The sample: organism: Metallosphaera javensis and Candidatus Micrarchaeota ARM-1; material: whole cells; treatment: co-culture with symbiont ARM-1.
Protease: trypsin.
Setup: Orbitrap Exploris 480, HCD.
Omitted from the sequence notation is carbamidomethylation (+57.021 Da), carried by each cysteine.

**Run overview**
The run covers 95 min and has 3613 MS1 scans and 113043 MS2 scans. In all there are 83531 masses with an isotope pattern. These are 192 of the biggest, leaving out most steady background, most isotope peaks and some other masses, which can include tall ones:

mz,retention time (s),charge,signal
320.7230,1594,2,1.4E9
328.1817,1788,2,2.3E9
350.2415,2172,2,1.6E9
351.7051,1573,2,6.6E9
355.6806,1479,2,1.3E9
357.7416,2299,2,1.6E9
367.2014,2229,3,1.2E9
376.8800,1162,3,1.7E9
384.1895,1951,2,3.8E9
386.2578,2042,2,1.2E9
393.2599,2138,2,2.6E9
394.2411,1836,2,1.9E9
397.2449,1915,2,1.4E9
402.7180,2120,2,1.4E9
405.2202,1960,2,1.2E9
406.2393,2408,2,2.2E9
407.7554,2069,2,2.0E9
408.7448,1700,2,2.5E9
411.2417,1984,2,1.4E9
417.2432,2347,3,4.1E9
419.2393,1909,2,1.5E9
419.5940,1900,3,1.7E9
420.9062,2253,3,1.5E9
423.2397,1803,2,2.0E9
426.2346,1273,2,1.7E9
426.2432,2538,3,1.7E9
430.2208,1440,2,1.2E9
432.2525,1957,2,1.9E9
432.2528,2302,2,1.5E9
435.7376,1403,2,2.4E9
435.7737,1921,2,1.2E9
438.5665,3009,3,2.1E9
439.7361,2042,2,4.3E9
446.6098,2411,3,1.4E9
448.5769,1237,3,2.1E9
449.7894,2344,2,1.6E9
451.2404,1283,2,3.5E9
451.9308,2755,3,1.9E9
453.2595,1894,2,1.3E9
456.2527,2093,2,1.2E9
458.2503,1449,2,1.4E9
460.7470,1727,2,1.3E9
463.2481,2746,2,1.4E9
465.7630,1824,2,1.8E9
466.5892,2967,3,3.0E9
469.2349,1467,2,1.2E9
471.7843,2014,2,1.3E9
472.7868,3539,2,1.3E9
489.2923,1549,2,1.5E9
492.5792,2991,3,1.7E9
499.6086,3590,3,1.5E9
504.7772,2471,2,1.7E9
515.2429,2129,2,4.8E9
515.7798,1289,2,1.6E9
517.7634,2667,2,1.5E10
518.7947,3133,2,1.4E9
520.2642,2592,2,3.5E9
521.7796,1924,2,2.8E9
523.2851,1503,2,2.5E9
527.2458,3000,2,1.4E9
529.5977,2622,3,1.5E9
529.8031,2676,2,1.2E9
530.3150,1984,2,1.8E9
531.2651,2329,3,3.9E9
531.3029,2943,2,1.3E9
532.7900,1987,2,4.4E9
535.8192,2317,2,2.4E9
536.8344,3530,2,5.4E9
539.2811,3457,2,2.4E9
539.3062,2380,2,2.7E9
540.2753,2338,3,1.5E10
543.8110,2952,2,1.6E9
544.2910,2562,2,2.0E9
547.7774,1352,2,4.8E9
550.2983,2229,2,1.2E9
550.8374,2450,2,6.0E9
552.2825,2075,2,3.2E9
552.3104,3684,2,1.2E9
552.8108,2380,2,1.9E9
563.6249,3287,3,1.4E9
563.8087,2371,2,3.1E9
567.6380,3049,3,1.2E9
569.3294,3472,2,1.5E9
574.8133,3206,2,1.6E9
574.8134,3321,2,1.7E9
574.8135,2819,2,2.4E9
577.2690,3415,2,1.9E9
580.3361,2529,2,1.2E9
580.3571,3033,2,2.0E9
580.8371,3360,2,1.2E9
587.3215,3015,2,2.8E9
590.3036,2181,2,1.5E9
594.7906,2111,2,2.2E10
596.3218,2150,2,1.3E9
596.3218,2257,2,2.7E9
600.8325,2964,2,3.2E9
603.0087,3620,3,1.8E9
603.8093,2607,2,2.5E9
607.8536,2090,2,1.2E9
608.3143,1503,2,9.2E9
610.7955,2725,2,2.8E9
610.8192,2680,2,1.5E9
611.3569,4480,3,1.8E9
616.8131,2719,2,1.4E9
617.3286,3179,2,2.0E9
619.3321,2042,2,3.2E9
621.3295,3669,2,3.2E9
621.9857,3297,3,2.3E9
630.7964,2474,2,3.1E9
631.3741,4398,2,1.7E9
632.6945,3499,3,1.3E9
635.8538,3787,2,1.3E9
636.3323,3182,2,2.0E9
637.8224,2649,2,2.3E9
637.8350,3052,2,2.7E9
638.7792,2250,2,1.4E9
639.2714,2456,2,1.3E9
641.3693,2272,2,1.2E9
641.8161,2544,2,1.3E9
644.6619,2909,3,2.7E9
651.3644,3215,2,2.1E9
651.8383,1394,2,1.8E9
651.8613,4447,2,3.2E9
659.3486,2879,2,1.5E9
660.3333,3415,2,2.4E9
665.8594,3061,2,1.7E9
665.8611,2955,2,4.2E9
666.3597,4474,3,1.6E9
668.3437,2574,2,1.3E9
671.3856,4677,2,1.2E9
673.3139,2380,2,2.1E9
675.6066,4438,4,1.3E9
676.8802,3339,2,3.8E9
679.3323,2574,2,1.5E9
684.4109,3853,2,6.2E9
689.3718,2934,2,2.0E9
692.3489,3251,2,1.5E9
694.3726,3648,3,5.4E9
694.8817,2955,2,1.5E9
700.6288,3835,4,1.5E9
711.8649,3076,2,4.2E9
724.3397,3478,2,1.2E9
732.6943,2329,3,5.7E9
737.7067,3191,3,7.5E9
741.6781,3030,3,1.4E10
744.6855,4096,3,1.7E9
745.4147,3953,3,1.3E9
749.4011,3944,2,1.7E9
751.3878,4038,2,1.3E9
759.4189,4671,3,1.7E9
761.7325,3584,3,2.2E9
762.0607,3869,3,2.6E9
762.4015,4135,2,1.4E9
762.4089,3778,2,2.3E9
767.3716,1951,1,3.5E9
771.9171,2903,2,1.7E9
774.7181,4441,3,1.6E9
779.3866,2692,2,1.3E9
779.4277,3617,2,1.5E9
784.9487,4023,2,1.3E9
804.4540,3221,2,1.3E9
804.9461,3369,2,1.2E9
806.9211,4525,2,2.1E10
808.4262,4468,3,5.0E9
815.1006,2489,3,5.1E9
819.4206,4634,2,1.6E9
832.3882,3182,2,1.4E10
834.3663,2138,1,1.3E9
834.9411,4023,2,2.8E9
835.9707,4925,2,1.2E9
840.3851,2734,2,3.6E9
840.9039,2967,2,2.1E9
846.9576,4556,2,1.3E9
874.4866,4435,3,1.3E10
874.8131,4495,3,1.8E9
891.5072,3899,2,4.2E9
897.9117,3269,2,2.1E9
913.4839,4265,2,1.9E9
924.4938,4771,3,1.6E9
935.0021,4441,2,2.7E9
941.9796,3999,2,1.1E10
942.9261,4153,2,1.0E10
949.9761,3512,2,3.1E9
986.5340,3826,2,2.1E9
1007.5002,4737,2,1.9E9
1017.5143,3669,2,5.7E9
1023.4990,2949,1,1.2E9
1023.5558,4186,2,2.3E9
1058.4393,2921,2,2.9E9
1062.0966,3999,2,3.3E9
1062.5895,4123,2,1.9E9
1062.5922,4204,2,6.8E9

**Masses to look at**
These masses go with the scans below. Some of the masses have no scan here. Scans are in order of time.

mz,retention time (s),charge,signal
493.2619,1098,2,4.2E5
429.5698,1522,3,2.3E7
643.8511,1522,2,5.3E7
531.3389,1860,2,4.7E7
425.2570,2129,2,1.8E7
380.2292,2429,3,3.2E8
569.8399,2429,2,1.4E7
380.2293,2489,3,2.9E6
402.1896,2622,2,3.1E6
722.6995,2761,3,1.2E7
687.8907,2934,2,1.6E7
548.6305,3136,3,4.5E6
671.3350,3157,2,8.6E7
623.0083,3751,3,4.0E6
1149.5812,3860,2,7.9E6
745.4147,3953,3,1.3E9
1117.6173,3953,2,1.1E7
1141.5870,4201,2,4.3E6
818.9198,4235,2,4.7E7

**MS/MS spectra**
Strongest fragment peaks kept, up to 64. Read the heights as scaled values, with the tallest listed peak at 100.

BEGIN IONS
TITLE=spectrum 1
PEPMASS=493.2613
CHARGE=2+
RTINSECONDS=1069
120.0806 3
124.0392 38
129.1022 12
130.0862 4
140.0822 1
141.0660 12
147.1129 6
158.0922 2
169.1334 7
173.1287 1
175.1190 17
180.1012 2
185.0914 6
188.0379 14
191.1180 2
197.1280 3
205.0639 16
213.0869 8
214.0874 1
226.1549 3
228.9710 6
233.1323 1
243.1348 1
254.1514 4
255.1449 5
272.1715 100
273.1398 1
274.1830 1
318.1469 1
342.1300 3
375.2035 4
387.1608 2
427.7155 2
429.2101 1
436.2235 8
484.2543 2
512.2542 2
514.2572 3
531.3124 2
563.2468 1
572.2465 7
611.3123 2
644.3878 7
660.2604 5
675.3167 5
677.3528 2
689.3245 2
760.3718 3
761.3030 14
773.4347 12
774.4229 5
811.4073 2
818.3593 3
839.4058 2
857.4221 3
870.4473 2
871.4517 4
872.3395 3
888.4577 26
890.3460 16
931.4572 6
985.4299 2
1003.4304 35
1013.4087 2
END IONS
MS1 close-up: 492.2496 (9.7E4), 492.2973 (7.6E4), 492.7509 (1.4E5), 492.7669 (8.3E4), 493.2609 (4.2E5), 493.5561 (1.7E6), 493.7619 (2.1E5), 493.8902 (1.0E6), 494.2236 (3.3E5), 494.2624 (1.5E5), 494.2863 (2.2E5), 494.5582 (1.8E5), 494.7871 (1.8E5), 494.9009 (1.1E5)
Putative peptide: PDELRPMK (almost certain, 99%)
What each peak is: y1 = 147.11; y3 = 375.20; y4 = 531.31; y5 = 644.39; y6 = 773.43; y7 = 888.46; b2 = 213.09; b3 = 342.13; b5 = 611.31; b7 = 839.41; y1-H2O = 129.10; y1-NH3 = 130.09; y7-H2O = 870.45; y7-NH3^2 = 436.22; a2 = 185.09; a7 = 811.41; p-H2O^2 = 484.25

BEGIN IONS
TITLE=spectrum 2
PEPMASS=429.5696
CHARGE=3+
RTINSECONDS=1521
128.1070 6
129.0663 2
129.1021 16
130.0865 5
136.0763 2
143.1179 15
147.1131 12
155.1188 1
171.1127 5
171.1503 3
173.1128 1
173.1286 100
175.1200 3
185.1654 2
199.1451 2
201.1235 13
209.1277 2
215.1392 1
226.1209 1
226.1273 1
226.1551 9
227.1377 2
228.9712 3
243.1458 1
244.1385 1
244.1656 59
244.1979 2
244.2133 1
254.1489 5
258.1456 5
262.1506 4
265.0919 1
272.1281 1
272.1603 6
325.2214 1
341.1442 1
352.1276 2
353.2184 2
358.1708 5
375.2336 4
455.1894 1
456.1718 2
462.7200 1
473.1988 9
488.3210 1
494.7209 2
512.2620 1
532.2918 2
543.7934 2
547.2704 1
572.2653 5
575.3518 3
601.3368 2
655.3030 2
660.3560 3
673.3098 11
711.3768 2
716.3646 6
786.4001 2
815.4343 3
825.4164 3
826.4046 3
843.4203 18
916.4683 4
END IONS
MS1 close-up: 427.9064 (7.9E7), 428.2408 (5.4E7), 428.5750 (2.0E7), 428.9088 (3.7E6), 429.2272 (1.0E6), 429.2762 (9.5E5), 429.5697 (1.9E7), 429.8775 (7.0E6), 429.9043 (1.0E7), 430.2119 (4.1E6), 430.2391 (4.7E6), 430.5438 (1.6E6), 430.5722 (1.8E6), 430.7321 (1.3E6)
Putative peptide: SIGLTVDNKDPK (almost certain, 99%)
What each peak is: y1 = 147.11; y2 = 244.17; y5 = 601.34; y6 = 716.36; y7 = 815.43; y8 = 916.47; y10^2 = 543.79; b2 = 201.12; b3 = 258.15; y1-H2O = 129.10; y1-NH3 = 130.09; y2-H2O = 226.16; y2-NH3 = 227.14; b4-H2O = 353.22; a2 = 173.13; internal IG-CO = 143.12; internal IG = 171.11; internal LT = 215.14; internal NK = 243.15; internal GLT-H2O = 254.15; internal GLT = 272.16; internal DNK = 358.17; internal DNKD = 473.20

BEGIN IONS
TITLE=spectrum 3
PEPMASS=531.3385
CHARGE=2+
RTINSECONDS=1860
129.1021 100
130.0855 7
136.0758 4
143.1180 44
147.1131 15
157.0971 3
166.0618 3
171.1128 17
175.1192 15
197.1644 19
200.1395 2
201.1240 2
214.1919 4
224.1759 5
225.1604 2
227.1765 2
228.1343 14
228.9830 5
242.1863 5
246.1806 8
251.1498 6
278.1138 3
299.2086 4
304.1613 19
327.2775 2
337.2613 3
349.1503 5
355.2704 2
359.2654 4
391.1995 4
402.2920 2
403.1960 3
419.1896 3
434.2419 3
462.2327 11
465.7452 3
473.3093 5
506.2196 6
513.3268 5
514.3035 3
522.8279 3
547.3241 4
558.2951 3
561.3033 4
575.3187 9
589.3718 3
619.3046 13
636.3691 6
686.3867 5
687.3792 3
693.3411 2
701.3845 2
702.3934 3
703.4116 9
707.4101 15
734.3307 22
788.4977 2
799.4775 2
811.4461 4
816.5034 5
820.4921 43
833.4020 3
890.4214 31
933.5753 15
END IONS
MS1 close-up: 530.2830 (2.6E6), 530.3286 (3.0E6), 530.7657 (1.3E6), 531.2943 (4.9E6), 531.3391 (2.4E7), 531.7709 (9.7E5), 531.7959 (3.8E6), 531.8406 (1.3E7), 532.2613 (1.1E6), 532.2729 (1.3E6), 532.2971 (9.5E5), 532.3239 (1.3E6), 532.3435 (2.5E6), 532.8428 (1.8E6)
Putative peptide: KILAYNIVK (almost certain, 99%)
What each peak is: y1 = 147.11; y2 = 246.18; y3 = 359.27; y4 = 473.31; y5 = 636.37; y6 = 707.41; y7 = 820.49; y8 = 933.58; b2 = 242.19; b3 = 355.27; b5 = 589.37; b6 = 703.41; b7 = 816.50; y1-H2O = 129.10; y1-NH3 = 130.09; b2-H2O = 224.18; b2-NH3 = 225.16; b3-H2O = 337.26; b6-NH3 = 686.39; b7-NH3 = 799.48; a2 = 214.19; a3 = 327.28; a7 = 788.50; p-NH3^2 = 522.83; internal AYN = 349.15; internal YNI = 391.20; internal LAYN = 462.23; Y immonium = 136.08
Looks chimeric with: AVGVDLSDER [z=2] - b2 = 171.11; y1 = 175.12; b3 = 228.13; y2 = 304.16; y3 = 419.19; y4 = 506.22; y5 = 619.30; y6 = 734.33; y7 = 833.40; y8 = 890.42

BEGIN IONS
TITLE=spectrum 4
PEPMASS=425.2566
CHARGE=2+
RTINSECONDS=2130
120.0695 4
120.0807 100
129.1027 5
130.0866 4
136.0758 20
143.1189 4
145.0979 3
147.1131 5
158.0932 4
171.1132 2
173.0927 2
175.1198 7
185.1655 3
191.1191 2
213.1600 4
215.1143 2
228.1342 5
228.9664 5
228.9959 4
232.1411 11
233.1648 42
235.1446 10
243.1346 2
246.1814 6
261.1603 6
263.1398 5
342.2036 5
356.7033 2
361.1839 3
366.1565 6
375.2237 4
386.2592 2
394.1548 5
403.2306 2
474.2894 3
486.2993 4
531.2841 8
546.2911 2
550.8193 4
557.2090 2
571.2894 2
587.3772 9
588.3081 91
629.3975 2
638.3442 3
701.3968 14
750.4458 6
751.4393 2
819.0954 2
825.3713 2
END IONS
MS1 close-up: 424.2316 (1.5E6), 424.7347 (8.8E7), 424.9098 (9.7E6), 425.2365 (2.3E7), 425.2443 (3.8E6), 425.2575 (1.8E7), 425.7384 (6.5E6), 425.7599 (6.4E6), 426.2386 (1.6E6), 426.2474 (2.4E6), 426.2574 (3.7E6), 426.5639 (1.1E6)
Putative peptide: VYLVEVK (almost certain, 99%)
What each peak is: y1 = 147.11; y2 = 246.18; y3 = 375.22; y4 = 474.29; y5 = 587.38; y6 = 750.45; b2 = 263.14; y1-H2O = 129.10; y1-NH3 = 130.09; a2 = 235.14; Y immonium = 136.08

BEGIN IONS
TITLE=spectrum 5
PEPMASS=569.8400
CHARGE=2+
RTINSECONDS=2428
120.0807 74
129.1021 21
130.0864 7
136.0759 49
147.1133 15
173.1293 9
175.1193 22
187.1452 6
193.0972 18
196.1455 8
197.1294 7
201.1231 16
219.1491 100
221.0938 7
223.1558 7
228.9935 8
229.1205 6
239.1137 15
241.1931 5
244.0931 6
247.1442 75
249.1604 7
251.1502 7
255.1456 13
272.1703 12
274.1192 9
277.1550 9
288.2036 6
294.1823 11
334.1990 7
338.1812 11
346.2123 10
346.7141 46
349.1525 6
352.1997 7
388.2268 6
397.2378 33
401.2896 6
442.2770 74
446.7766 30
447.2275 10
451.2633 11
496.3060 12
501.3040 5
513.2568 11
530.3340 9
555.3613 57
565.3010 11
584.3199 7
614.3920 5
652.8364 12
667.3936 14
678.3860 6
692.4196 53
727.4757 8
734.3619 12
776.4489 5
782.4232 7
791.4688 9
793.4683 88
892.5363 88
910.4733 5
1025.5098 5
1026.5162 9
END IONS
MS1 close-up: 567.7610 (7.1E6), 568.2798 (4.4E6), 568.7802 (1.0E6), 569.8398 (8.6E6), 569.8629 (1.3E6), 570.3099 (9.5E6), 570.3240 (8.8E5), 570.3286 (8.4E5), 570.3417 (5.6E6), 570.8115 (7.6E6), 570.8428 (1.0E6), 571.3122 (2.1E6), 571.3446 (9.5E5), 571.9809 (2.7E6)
Putative peptide: FVVTHIGLPR (almost certain, 99%)
What each peak is: y1 = 175.12; y2 = 272.17; y4 = 442.28; y5 = 555.36; y6 = 692.42; y6^2 = 346.71; y7 = 793.47; y7^2 = 397.24; y8 = 892.54; y8^2 = 446.78; y9^2 = 496.31; b2 = 247.14; b3 = 346.21; b5 = 584.32; y2-NH3 = 255.15; y7-NH3 = 776.45; a2 = 219.15; internal VT-CO = 173.13; internal VT = 201.12; internal HI-CO = 223.16; internal TH = 239.11; internal HI = 251.15; internal VTH = 338.18; internal THI = 352.20; internal VTHI = 451.26; F immonium = 120.08

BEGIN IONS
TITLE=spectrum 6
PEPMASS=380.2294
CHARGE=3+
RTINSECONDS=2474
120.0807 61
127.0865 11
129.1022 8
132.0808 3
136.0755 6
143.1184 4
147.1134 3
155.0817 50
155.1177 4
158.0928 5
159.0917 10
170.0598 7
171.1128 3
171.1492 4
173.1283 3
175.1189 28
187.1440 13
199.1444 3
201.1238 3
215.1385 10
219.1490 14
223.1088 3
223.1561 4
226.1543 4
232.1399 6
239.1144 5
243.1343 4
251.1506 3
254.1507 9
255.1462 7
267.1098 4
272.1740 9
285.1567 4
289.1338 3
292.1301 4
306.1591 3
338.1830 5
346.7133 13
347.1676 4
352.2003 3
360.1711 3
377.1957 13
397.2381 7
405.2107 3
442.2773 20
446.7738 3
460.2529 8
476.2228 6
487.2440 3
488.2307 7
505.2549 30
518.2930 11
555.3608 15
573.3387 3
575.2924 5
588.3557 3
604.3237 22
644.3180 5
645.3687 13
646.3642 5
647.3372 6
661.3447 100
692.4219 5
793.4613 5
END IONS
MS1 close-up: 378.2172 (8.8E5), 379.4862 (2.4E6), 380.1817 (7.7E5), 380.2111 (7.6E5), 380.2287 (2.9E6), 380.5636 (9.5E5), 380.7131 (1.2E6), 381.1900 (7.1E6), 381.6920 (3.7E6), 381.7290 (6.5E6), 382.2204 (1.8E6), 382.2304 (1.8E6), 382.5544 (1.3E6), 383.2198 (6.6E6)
The same neutral mass as scan 5, at another charge. The peaks in common include scan 5's y2, y4, y5, y6, y6^2, y7, y7^2 and y8^2.
Putative peptide: FVVTHIGLPR (almost certain, 99%)
What each peak is: y1 = 175.12; y2 = 272.17; y4 = 442.28; y5 = 555.36; y6 = 692.42; y6^2 = 346.71; y7 = 793.46; y7^2 = 397.24; y8^2 = 446.77; y1-NH3 = 158.09; y2-NH3 = 255.15; a2 = 219.15; internal VTH = 338.18; internal THI = 352.20; F immonium = 120.08

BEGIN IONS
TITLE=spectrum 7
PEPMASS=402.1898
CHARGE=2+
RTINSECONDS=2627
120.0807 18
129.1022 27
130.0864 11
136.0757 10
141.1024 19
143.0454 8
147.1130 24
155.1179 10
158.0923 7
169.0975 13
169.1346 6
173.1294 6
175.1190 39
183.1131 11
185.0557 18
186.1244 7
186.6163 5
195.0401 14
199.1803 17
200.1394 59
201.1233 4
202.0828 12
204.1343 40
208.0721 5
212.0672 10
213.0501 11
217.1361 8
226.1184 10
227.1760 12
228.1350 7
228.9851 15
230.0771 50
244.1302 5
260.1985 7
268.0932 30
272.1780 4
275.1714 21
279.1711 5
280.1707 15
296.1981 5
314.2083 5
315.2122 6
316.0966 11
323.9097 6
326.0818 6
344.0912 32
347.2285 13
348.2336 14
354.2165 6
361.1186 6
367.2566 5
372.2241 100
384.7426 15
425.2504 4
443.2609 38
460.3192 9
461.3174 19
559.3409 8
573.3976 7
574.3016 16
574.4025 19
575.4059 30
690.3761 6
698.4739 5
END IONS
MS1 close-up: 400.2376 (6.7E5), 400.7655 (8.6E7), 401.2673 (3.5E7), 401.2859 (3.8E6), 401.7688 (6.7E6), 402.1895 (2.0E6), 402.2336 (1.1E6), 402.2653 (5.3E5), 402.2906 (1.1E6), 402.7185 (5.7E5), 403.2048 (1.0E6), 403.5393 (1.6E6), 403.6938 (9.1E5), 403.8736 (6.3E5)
Putative peptide: DNMAPAGK (almost certain, 99%)
What each peak is: y1 = 147.11; y2 = 204.13; y3 = 275.17; y4 = 372.22; y4^2 = 186.62; y5 = 443.26; y6 = 574.30; b2 = 230.08; b3 = 361.12; y1-H2O = 129.10; y1-NH3 = 130.09; y2-H2O = 186.12; y4-H2O = 354.22; b2-H2O = 212.07; b2-NH3 = 213.05; b3-NH3 = 344.09; a2 = 202.08; internal PAG = 226.12

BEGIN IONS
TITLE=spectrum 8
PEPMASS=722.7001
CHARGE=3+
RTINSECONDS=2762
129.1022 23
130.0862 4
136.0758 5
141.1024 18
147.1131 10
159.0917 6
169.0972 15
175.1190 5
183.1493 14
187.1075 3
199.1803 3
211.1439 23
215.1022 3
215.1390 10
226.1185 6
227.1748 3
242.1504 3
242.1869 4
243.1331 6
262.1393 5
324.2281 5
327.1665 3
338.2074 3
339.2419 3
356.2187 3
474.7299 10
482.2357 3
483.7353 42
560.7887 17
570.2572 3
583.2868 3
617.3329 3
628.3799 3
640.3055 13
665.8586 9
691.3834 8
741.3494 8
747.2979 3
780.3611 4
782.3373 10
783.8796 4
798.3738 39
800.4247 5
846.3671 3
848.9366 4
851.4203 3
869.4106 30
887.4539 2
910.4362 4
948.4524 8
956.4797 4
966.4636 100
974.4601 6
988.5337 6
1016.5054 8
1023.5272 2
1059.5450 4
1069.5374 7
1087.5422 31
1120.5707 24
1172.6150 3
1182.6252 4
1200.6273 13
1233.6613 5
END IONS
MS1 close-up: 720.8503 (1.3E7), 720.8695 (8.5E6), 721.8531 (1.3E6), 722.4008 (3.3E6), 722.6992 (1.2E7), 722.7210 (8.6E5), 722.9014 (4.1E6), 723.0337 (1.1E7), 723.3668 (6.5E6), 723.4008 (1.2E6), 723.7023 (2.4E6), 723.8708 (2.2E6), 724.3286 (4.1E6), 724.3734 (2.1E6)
Putative peptide: IKVTWGDSEAIPAGTGTYGSR (almost certain, 99%)
What each peak is: y1 = 175.12; y4 = 482.24; y5 = 583.29; y6 = 640.31; y7 = 741.35; y8 = 798.37; y9 = 869.41; y10 = 966.46; y10^2 = 483.74; b2 = 242.19; b5 = 628.38; b7 = 800.42; b8 = 887.45; b9 = 1016.51; b10 = 1087.54; b11 = 1200.63; y8-H2O = 780.36; y10-H2O = 948.45; y10-H2O^2 = 474.73; b3-NH3 = 324.23; b10-H2O = 1069.54; b11-H2O = 1182.63; a10 = 1059.55; internal PA-CO = 141.10; internal PA = 169.10; internal IP-CO = 183.15; internal IP = 211.14; internal PAG = 226.12; internal PAGT = 327.17; Y immonium = 136.08; W immonium = 159.09

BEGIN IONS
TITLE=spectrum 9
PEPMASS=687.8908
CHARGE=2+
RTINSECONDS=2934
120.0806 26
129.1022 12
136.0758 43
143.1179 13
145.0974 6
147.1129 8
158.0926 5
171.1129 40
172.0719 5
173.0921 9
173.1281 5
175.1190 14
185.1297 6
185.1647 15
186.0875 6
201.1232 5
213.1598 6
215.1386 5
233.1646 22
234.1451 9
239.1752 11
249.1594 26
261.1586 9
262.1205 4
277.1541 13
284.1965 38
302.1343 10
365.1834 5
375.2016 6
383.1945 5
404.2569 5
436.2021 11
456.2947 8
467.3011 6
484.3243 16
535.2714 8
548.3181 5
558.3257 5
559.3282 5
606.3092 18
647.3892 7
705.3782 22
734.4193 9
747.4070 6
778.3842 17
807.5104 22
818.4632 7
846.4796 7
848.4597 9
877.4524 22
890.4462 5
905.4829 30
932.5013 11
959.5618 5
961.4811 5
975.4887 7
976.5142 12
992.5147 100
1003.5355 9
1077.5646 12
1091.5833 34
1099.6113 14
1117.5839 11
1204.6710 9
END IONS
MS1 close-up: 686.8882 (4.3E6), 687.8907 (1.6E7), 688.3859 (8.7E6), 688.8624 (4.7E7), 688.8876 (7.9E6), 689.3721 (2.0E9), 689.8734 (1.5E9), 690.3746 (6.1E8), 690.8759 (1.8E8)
Putative peptide: VALVSGNSYPVLR (almost certain, 99%)
What each peak is: y1 = 175.12; y4 = 484.32; y5 = 647.39; y6 = 734.42; y7 = 848.46; y8 = 905.48; y9 = 992.51; y10 = 1091.58; y11 = 1204.67; b2 = 171.11; b3 = 284.20; y1-NH3 = 158.09; y4-NH3 = 467.30; y9-NH3 = 975.49; a2 = 143.12; internal GN = 172.07; internal AL = 185.13; internal LV-CO = 185.16; internal LV = 213.16; Y immonium = 136.08

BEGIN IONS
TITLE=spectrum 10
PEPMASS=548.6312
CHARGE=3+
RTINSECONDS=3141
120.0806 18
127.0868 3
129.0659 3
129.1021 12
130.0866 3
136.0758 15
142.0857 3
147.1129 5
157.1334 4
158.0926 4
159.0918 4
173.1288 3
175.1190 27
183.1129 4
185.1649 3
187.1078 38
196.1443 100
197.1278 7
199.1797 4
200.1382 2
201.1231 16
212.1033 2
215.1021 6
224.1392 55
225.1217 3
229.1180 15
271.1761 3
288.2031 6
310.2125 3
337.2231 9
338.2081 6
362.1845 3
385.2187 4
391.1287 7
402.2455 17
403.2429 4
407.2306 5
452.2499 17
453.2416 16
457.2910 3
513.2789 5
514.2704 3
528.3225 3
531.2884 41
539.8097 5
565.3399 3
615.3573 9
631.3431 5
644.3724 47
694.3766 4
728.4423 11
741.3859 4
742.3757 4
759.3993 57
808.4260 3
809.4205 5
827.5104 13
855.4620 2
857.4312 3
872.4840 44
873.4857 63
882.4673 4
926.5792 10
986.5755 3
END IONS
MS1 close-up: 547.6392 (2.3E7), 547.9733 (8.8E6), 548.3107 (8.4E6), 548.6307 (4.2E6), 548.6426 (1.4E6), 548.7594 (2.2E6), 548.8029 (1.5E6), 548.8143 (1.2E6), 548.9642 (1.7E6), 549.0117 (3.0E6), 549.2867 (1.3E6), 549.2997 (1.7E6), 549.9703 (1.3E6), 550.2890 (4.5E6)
Putative peptide: DVSGMDIVVISAGKPR (highly likely, 95%)
What each peak is: y1 = 175.12; y4 = 457.29; y5 = 528.32; y6 = 615.36; y7 = 728.44; y8 = 827.51; y9 = 926.58; b2 = 215.10; y1-NH3 = 158.09; a2 = 187.11

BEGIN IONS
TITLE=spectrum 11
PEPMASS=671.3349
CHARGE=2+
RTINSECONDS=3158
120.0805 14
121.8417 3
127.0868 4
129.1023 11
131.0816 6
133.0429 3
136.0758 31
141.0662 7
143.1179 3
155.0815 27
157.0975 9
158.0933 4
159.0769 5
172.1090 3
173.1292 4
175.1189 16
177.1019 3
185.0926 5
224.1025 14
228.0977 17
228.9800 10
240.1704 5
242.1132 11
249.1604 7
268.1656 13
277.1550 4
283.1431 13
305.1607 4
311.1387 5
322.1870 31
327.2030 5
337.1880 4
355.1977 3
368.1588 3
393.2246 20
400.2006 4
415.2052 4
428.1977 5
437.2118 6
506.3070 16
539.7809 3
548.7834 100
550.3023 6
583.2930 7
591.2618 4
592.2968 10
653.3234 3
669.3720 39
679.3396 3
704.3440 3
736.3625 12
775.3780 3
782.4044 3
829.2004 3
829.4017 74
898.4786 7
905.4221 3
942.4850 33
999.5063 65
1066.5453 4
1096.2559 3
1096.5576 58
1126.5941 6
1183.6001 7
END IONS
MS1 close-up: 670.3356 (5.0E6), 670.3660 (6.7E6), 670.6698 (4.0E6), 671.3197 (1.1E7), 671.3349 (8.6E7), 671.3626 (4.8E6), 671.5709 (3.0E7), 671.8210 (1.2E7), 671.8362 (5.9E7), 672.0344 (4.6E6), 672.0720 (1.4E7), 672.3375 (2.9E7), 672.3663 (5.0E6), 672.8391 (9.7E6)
Putative peptide: ASSPGLCYIAFR (almost certain, 99%)
What each peak is: y1 = 175.12; y2 = 322.19; y3 = 393.22; y4 = 506.31; y5 = 669.37; y6 = 829.40; y6^2 = 415.21; y7 = 942.49; y8 = 999.51; y9 = 1096.56; y9^2 = 548.78; y10 = 1183.60; y10^2 = 592.30; b2 = 159.08; y1-NH3 = 158.09; y2-NH3 = 305.16; y10-H2O^2 = 583.29; b2-H2O = 141.07; b3-H2O = 228.10; a2 = 131.08; internal PG-CO = 127.09; internal PG = 155.08; internal SP-CO = 157.10; internal SP = 185.09; internal SPG-H2O = 224.10; internal SPG = 242.11; internal YI-CO = 249.16; internal PGL = 268.17; internal YI = 277.16; internal SPGL = 355.20; internal PGLC = 428.20; internal PGLCY = 591.26; internal PGLCYI = 704.34; F immonium = 120.08; C(cam) immonium = 133.04; Y immonium = 136.08

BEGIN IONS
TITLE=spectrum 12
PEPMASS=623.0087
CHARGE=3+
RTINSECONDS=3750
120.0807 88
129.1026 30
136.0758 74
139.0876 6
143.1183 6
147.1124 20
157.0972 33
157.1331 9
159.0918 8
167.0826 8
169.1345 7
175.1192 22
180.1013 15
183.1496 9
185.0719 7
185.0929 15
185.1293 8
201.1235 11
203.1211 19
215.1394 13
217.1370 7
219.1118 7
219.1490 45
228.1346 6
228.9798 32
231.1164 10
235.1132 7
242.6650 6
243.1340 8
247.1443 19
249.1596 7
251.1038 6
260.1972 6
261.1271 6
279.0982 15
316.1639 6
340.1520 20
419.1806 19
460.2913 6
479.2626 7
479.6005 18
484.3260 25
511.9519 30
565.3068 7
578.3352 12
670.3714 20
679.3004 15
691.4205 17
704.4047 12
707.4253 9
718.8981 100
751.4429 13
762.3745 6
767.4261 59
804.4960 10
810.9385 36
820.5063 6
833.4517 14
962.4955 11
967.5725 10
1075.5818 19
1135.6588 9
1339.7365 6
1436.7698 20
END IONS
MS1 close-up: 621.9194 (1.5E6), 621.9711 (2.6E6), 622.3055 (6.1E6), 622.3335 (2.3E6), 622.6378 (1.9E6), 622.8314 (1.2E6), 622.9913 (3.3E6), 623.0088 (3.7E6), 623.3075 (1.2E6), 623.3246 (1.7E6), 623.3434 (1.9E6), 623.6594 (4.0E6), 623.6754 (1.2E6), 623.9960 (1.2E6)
Putative peptide: VFSPPGFSEVLR(+14.02)VYQK (highly likely, 85%)
What each peak is: y1 = 147.11; y5 = 707.43; y6 = 820.51; y7^2 = 460.29; y9 = 1135.66; y11 = 1339.74; y11^2 = 670.37; y12 = 1436.77; y12^2 = 718.90; y13^2 = 767.43; y13^3 = 511.95; y14^2 = 810.94; b2 = 247.14; y1-H2O = 129.10; b3-H2O = 316.16; a2 = 219.15; internal SP-CO = 157.10; internal SP-H2O = 167.08; internal SP = 185.09; F immonium = 120.08; Y immonium = 136.08

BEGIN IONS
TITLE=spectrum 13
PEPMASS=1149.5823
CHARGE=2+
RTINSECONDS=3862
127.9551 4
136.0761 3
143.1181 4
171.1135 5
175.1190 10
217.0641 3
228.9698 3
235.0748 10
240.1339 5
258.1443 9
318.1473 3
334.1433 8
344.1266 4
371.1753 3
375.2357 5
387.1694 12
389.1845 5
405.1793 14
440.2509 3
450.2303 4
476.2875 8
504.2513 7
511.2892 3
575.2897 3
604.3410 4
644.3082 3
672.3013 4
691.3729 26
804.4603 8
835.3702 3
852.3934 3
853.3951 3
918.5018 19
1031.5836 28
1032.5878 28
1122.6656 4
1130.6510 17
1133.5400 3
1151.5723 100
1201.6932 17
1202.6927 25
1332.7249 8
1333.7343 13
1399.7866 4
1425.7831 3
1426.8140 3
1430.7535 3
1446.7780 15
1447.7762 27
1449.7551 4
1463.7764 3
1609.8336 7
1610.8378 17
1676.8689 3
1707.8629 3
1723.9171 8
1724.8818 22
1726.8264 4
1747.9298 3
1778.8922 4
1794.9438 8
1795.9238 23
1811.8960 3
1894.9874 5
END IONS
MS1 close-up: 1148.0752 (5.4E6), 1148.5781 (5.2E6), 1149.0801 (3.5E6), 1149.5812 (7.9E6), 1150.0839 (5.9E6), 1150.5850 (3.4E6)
Putative peptide: AVSM(+15.99)VANYNMAVLNISQTSLR (almost certain, 99%)
What each peak is: y1 = 175.12; y3 = 375.24; y4 = 476.29; y5 = 604.34; y6 = 691.37; y7 = 804.46; y8 = 918.50; y9 = 1031.58; y10 = 1130.65; y11 = 1201.69; y12 = 1332.72; y13 = 1446.78; y14 = 1609.83; y16 = 1794.94; b2 = 171.11; b3 = 258.14; b4 = 405.18; b5 = 504.25; b6 = 575.29; b8 = 852.39; b3-H2O = 240.13; b4-H2O = 387.17; b5-CH4SO = 440.25; b6-CH4SO = 511.29; b7-NH3 = 672.30; b8-NH3 = 835.37; a2 = 143.12; internal SM(+15.99)-H2O = 217.06; internal SM(+15.99) = 235.07; internal M(+15.99)VA = 318.15; internal VSM(+15.99) = 334.14; Y immonium = 136.08; b8 13C = 853.40; y9 13C = 1032.59; y11 13C = 1202.69; y12 13C = 1333.73

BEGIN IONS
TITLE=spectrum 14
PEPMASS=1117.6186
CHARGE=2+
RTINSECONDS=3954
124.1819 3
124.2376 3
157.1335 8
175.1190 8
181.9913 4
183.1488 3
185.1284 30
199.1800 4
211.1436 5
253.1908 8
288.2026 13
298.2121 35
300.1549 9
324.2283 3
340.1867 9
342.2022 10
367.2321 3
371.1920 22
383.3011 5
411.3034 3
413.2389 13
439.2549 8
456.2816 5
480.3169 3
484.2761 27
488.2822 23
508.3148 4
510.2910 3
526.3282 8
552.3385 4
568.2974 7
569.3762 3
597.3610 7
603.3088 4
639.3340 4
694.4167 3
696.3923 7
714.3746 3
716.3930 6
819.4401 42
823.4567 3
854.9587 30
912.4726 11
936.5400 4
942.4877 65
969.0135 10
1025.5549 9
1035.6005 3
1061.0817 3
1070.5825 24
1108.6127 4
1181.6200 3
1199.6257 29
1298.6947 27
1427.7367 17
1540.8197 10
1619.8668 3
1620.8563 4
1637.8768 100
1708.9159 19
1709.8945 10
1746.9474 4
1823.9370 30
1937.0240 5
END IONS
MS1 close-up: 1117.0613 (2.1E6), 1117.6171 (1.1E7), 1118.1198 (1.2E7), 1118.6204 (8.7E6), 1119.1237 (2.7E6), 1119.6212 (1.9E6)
Putative peptide: IALIDAPLEVEKPELDAEIR (almost certain, 99%)
What each peak is: y1 = 175.12; y2 = 288.20; y4 = 488.28; y5 = 603.31; y6 = 716.39; y8 = 942.49; y9 = 1070.58; y10 = 1199.63; y11 = 1298.69; y12 = 1427.74; y12^2 = 714.37; y13 = 1540.82; y14 = 1637.88; y14^2 = 819.44; y15 = 1708.92; y15^2 = 854.96; y16 = 1823.94; y16^2 = 912.47; y17 = 1937.02; y17^2 = 969.01; y18^2 = 1025.55; y19^2 = 1061.08; b2 = 185.13; b3 = 298.21; b5 = 526.33; b6 = 597.36; b7 = 694.42; b9 = 936.54; b10 = 1035.60; b16 = 1746.95; y10-H2O = 1181.62; y14-H2O = 1619.87; y14-NH3 = 1620.86; b5-H2O = 508.31; a2 = 157.13; p-H2O^2 = 1108.61; internal PL-CO = 183.15; internal PL = 211.14; internal IDA = 300.15; internal PLE = 340.19; internal LID = 342.20; internal ALID = 413.24; internal PLEV = 439.25; internal PLEVE = 568.30; internal PLEVEK = 696.39

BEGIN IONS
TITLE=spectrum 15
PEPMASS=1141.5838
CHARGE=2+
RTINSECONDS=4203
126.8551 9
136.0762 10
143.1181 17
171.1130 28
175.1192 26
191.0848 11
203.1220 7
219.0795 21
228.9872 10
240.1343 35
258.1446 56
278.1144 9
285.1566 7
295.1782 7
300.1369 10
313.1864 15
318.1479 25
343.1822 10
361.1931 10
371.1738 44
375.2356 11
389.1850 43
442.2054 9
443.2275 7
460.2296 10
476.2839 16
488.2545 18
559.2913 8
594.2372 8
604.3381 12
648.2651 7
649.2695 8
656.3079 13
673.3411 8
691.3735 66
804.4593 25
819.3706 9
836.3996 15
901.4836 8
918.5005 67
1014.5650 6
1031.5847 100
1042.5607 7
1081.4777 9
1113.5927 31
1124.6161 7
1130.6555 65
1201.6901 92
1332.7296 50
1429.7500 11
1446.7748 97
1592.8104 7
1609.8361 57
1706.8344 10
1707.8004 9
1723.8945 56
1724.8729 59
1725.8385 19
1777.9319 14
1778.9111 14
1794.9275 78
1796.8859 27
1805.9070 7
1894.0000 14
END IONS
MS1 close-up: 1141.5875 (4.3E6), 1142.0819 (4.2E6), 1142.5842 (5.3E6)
Relative to scan 13, the neutral mass is about 16.00 Da lighter. The peaks in common include that scan's y8, y9, y10, y11, y12, y13, y14 and y16. Shifted by that mass: scan 13's b4 to 389.19, b5 to 488.25, b6 to 559.29, b8 to 836.40.
Putative peptide: AVSMVANYNMAVLNISQTSLR (almost certain, 99%)
What each peak is: y1 = 175.12; y3 = 375.24; y4 = 476.28; y5 = 604.34; y6 = 691.37; y7 = 804.46; y8 = 918.50; y9 = 1031.58; y10 = 1130.66; y11 = 1201.69; y12 = 1332.73; y13 = 1446.77; y14 = 1609.84; y15 = 1723.89; y16 = 1794.93; y17 = 1894.00; b2 = 171.11; b3 = 258.14; b4 = 389.19; b5 = 488.25; b6 = 559.29; b7 = 673.34; b8 = 836.40; b10 = 1081.48; y9-NH3 = 1014.57; y13-NH3 = 1429.75; y14-NH3 = 1592.81; b3-H2O = 240.13; b4-H2O = 371.17; b7-NH3 = 656.31; b8-NH3 = 819.37; a2 = 143.12; a4 = 361.19; internal SM-CO = 191.08; internal SM = 219.08; internal NY = 278.11; internal VAN = 285.16; internal VSM-H2O = 300.14; internal VSM = 318.15; internal NISQ = 443.23; Y immonium = 136.08

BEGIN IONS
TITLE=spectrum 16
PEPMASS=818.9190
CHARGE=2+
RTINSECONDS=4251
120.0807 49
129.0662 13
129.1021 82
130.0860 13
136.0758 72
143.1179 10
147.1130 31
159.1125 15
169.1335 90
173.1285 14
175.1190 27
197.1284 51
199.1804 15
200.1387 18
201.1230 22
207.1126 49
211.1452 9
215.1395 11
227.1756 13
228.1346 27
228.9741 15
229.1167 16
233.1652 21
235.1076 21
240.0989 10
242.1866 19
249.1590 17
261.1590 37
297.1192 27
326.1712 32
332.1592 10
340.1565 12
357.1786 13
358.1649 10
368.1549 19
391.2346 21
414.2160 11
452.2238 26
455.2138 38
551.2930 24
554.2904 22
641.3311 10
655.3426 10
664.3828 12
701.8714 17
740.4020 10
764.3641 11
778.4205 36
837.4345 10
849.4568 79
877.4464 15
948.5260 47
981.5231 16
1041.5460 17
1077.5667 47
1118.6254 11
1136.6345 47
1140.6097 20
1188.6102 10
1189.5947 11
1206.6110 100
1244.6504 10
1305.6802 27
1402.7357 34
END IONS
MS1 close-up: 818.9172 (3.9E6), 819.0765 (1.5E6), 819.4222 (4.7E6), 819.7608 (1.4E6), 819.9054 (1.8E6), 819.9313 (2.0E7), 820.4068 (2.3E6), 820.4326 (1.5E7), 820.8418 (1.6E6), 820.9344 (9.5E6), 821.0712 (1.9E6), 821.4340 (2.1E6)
Putative peptide: SFPVEEVANLVYNR (almost certain, 99%)
What each peak is: y1 = 175.12; y3 = 452.22; y4 = 551.29; y5 = 664.38; y6 = 778.42; y7 = 849.46; y8 = 948.53; y9 = 1077.57; y10 = 1206.61; y11 = 1305.68; y12 = 1402.74; y12^2 = 701.87; b2 = 235.11; b3 = 332.16; y10-H2O = 1188.61; y10-NH3 = 1189.59; a2 = 207.11; internal PV-CO = 169.13; internal PV = 197.13; internal NL-CO = 200.14; internal VE-CO = 201.12; internal NL = 228.13; internal VE = 229.12; internal PVE = 326.17; internal PVEE = 455.21; F immonium = 120.08; Y immonium = 136.08

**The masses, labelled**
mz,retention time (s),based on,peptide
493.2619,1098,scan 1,PDELRPMK
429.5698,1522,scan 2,SIGLTVDNKDPK
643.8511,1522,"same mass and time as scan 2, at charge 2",SIGLTVDNKDPK
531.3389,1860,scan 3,KILAYNIVK
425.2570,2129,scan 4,VYLVEVK
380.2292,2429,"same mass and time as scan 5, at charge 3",FVVTHIGLPR
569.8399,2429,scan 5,FVVTHIGLPR
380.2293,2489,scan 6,FVVTHIGLPR
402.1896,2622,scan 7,DNMAPAGK
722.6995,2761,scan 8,IKVTWGDSEAIPAGTGTYGSR
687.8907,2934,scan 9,VALVSGNSYPVLR
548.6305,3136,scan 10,DVSGMDIVVISAGKPR
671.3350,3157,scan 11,ASSPGLCYIAFR
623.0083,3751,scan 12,VFSPPGFSEVLR(+14.02)VYQK
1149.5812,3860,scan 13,AVSM(+15.99)VANYNMAVLNISQTSLR
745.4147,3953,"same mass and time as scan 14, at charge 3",IALIDAPLEVEKPELDAEIR
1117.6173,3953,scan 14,IALIDAPLEVEKPELDAEIR
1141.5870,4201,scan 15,AVSMVANYNMAVLNISQTSLR
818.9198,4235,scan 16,SFPVEEVANLVYNR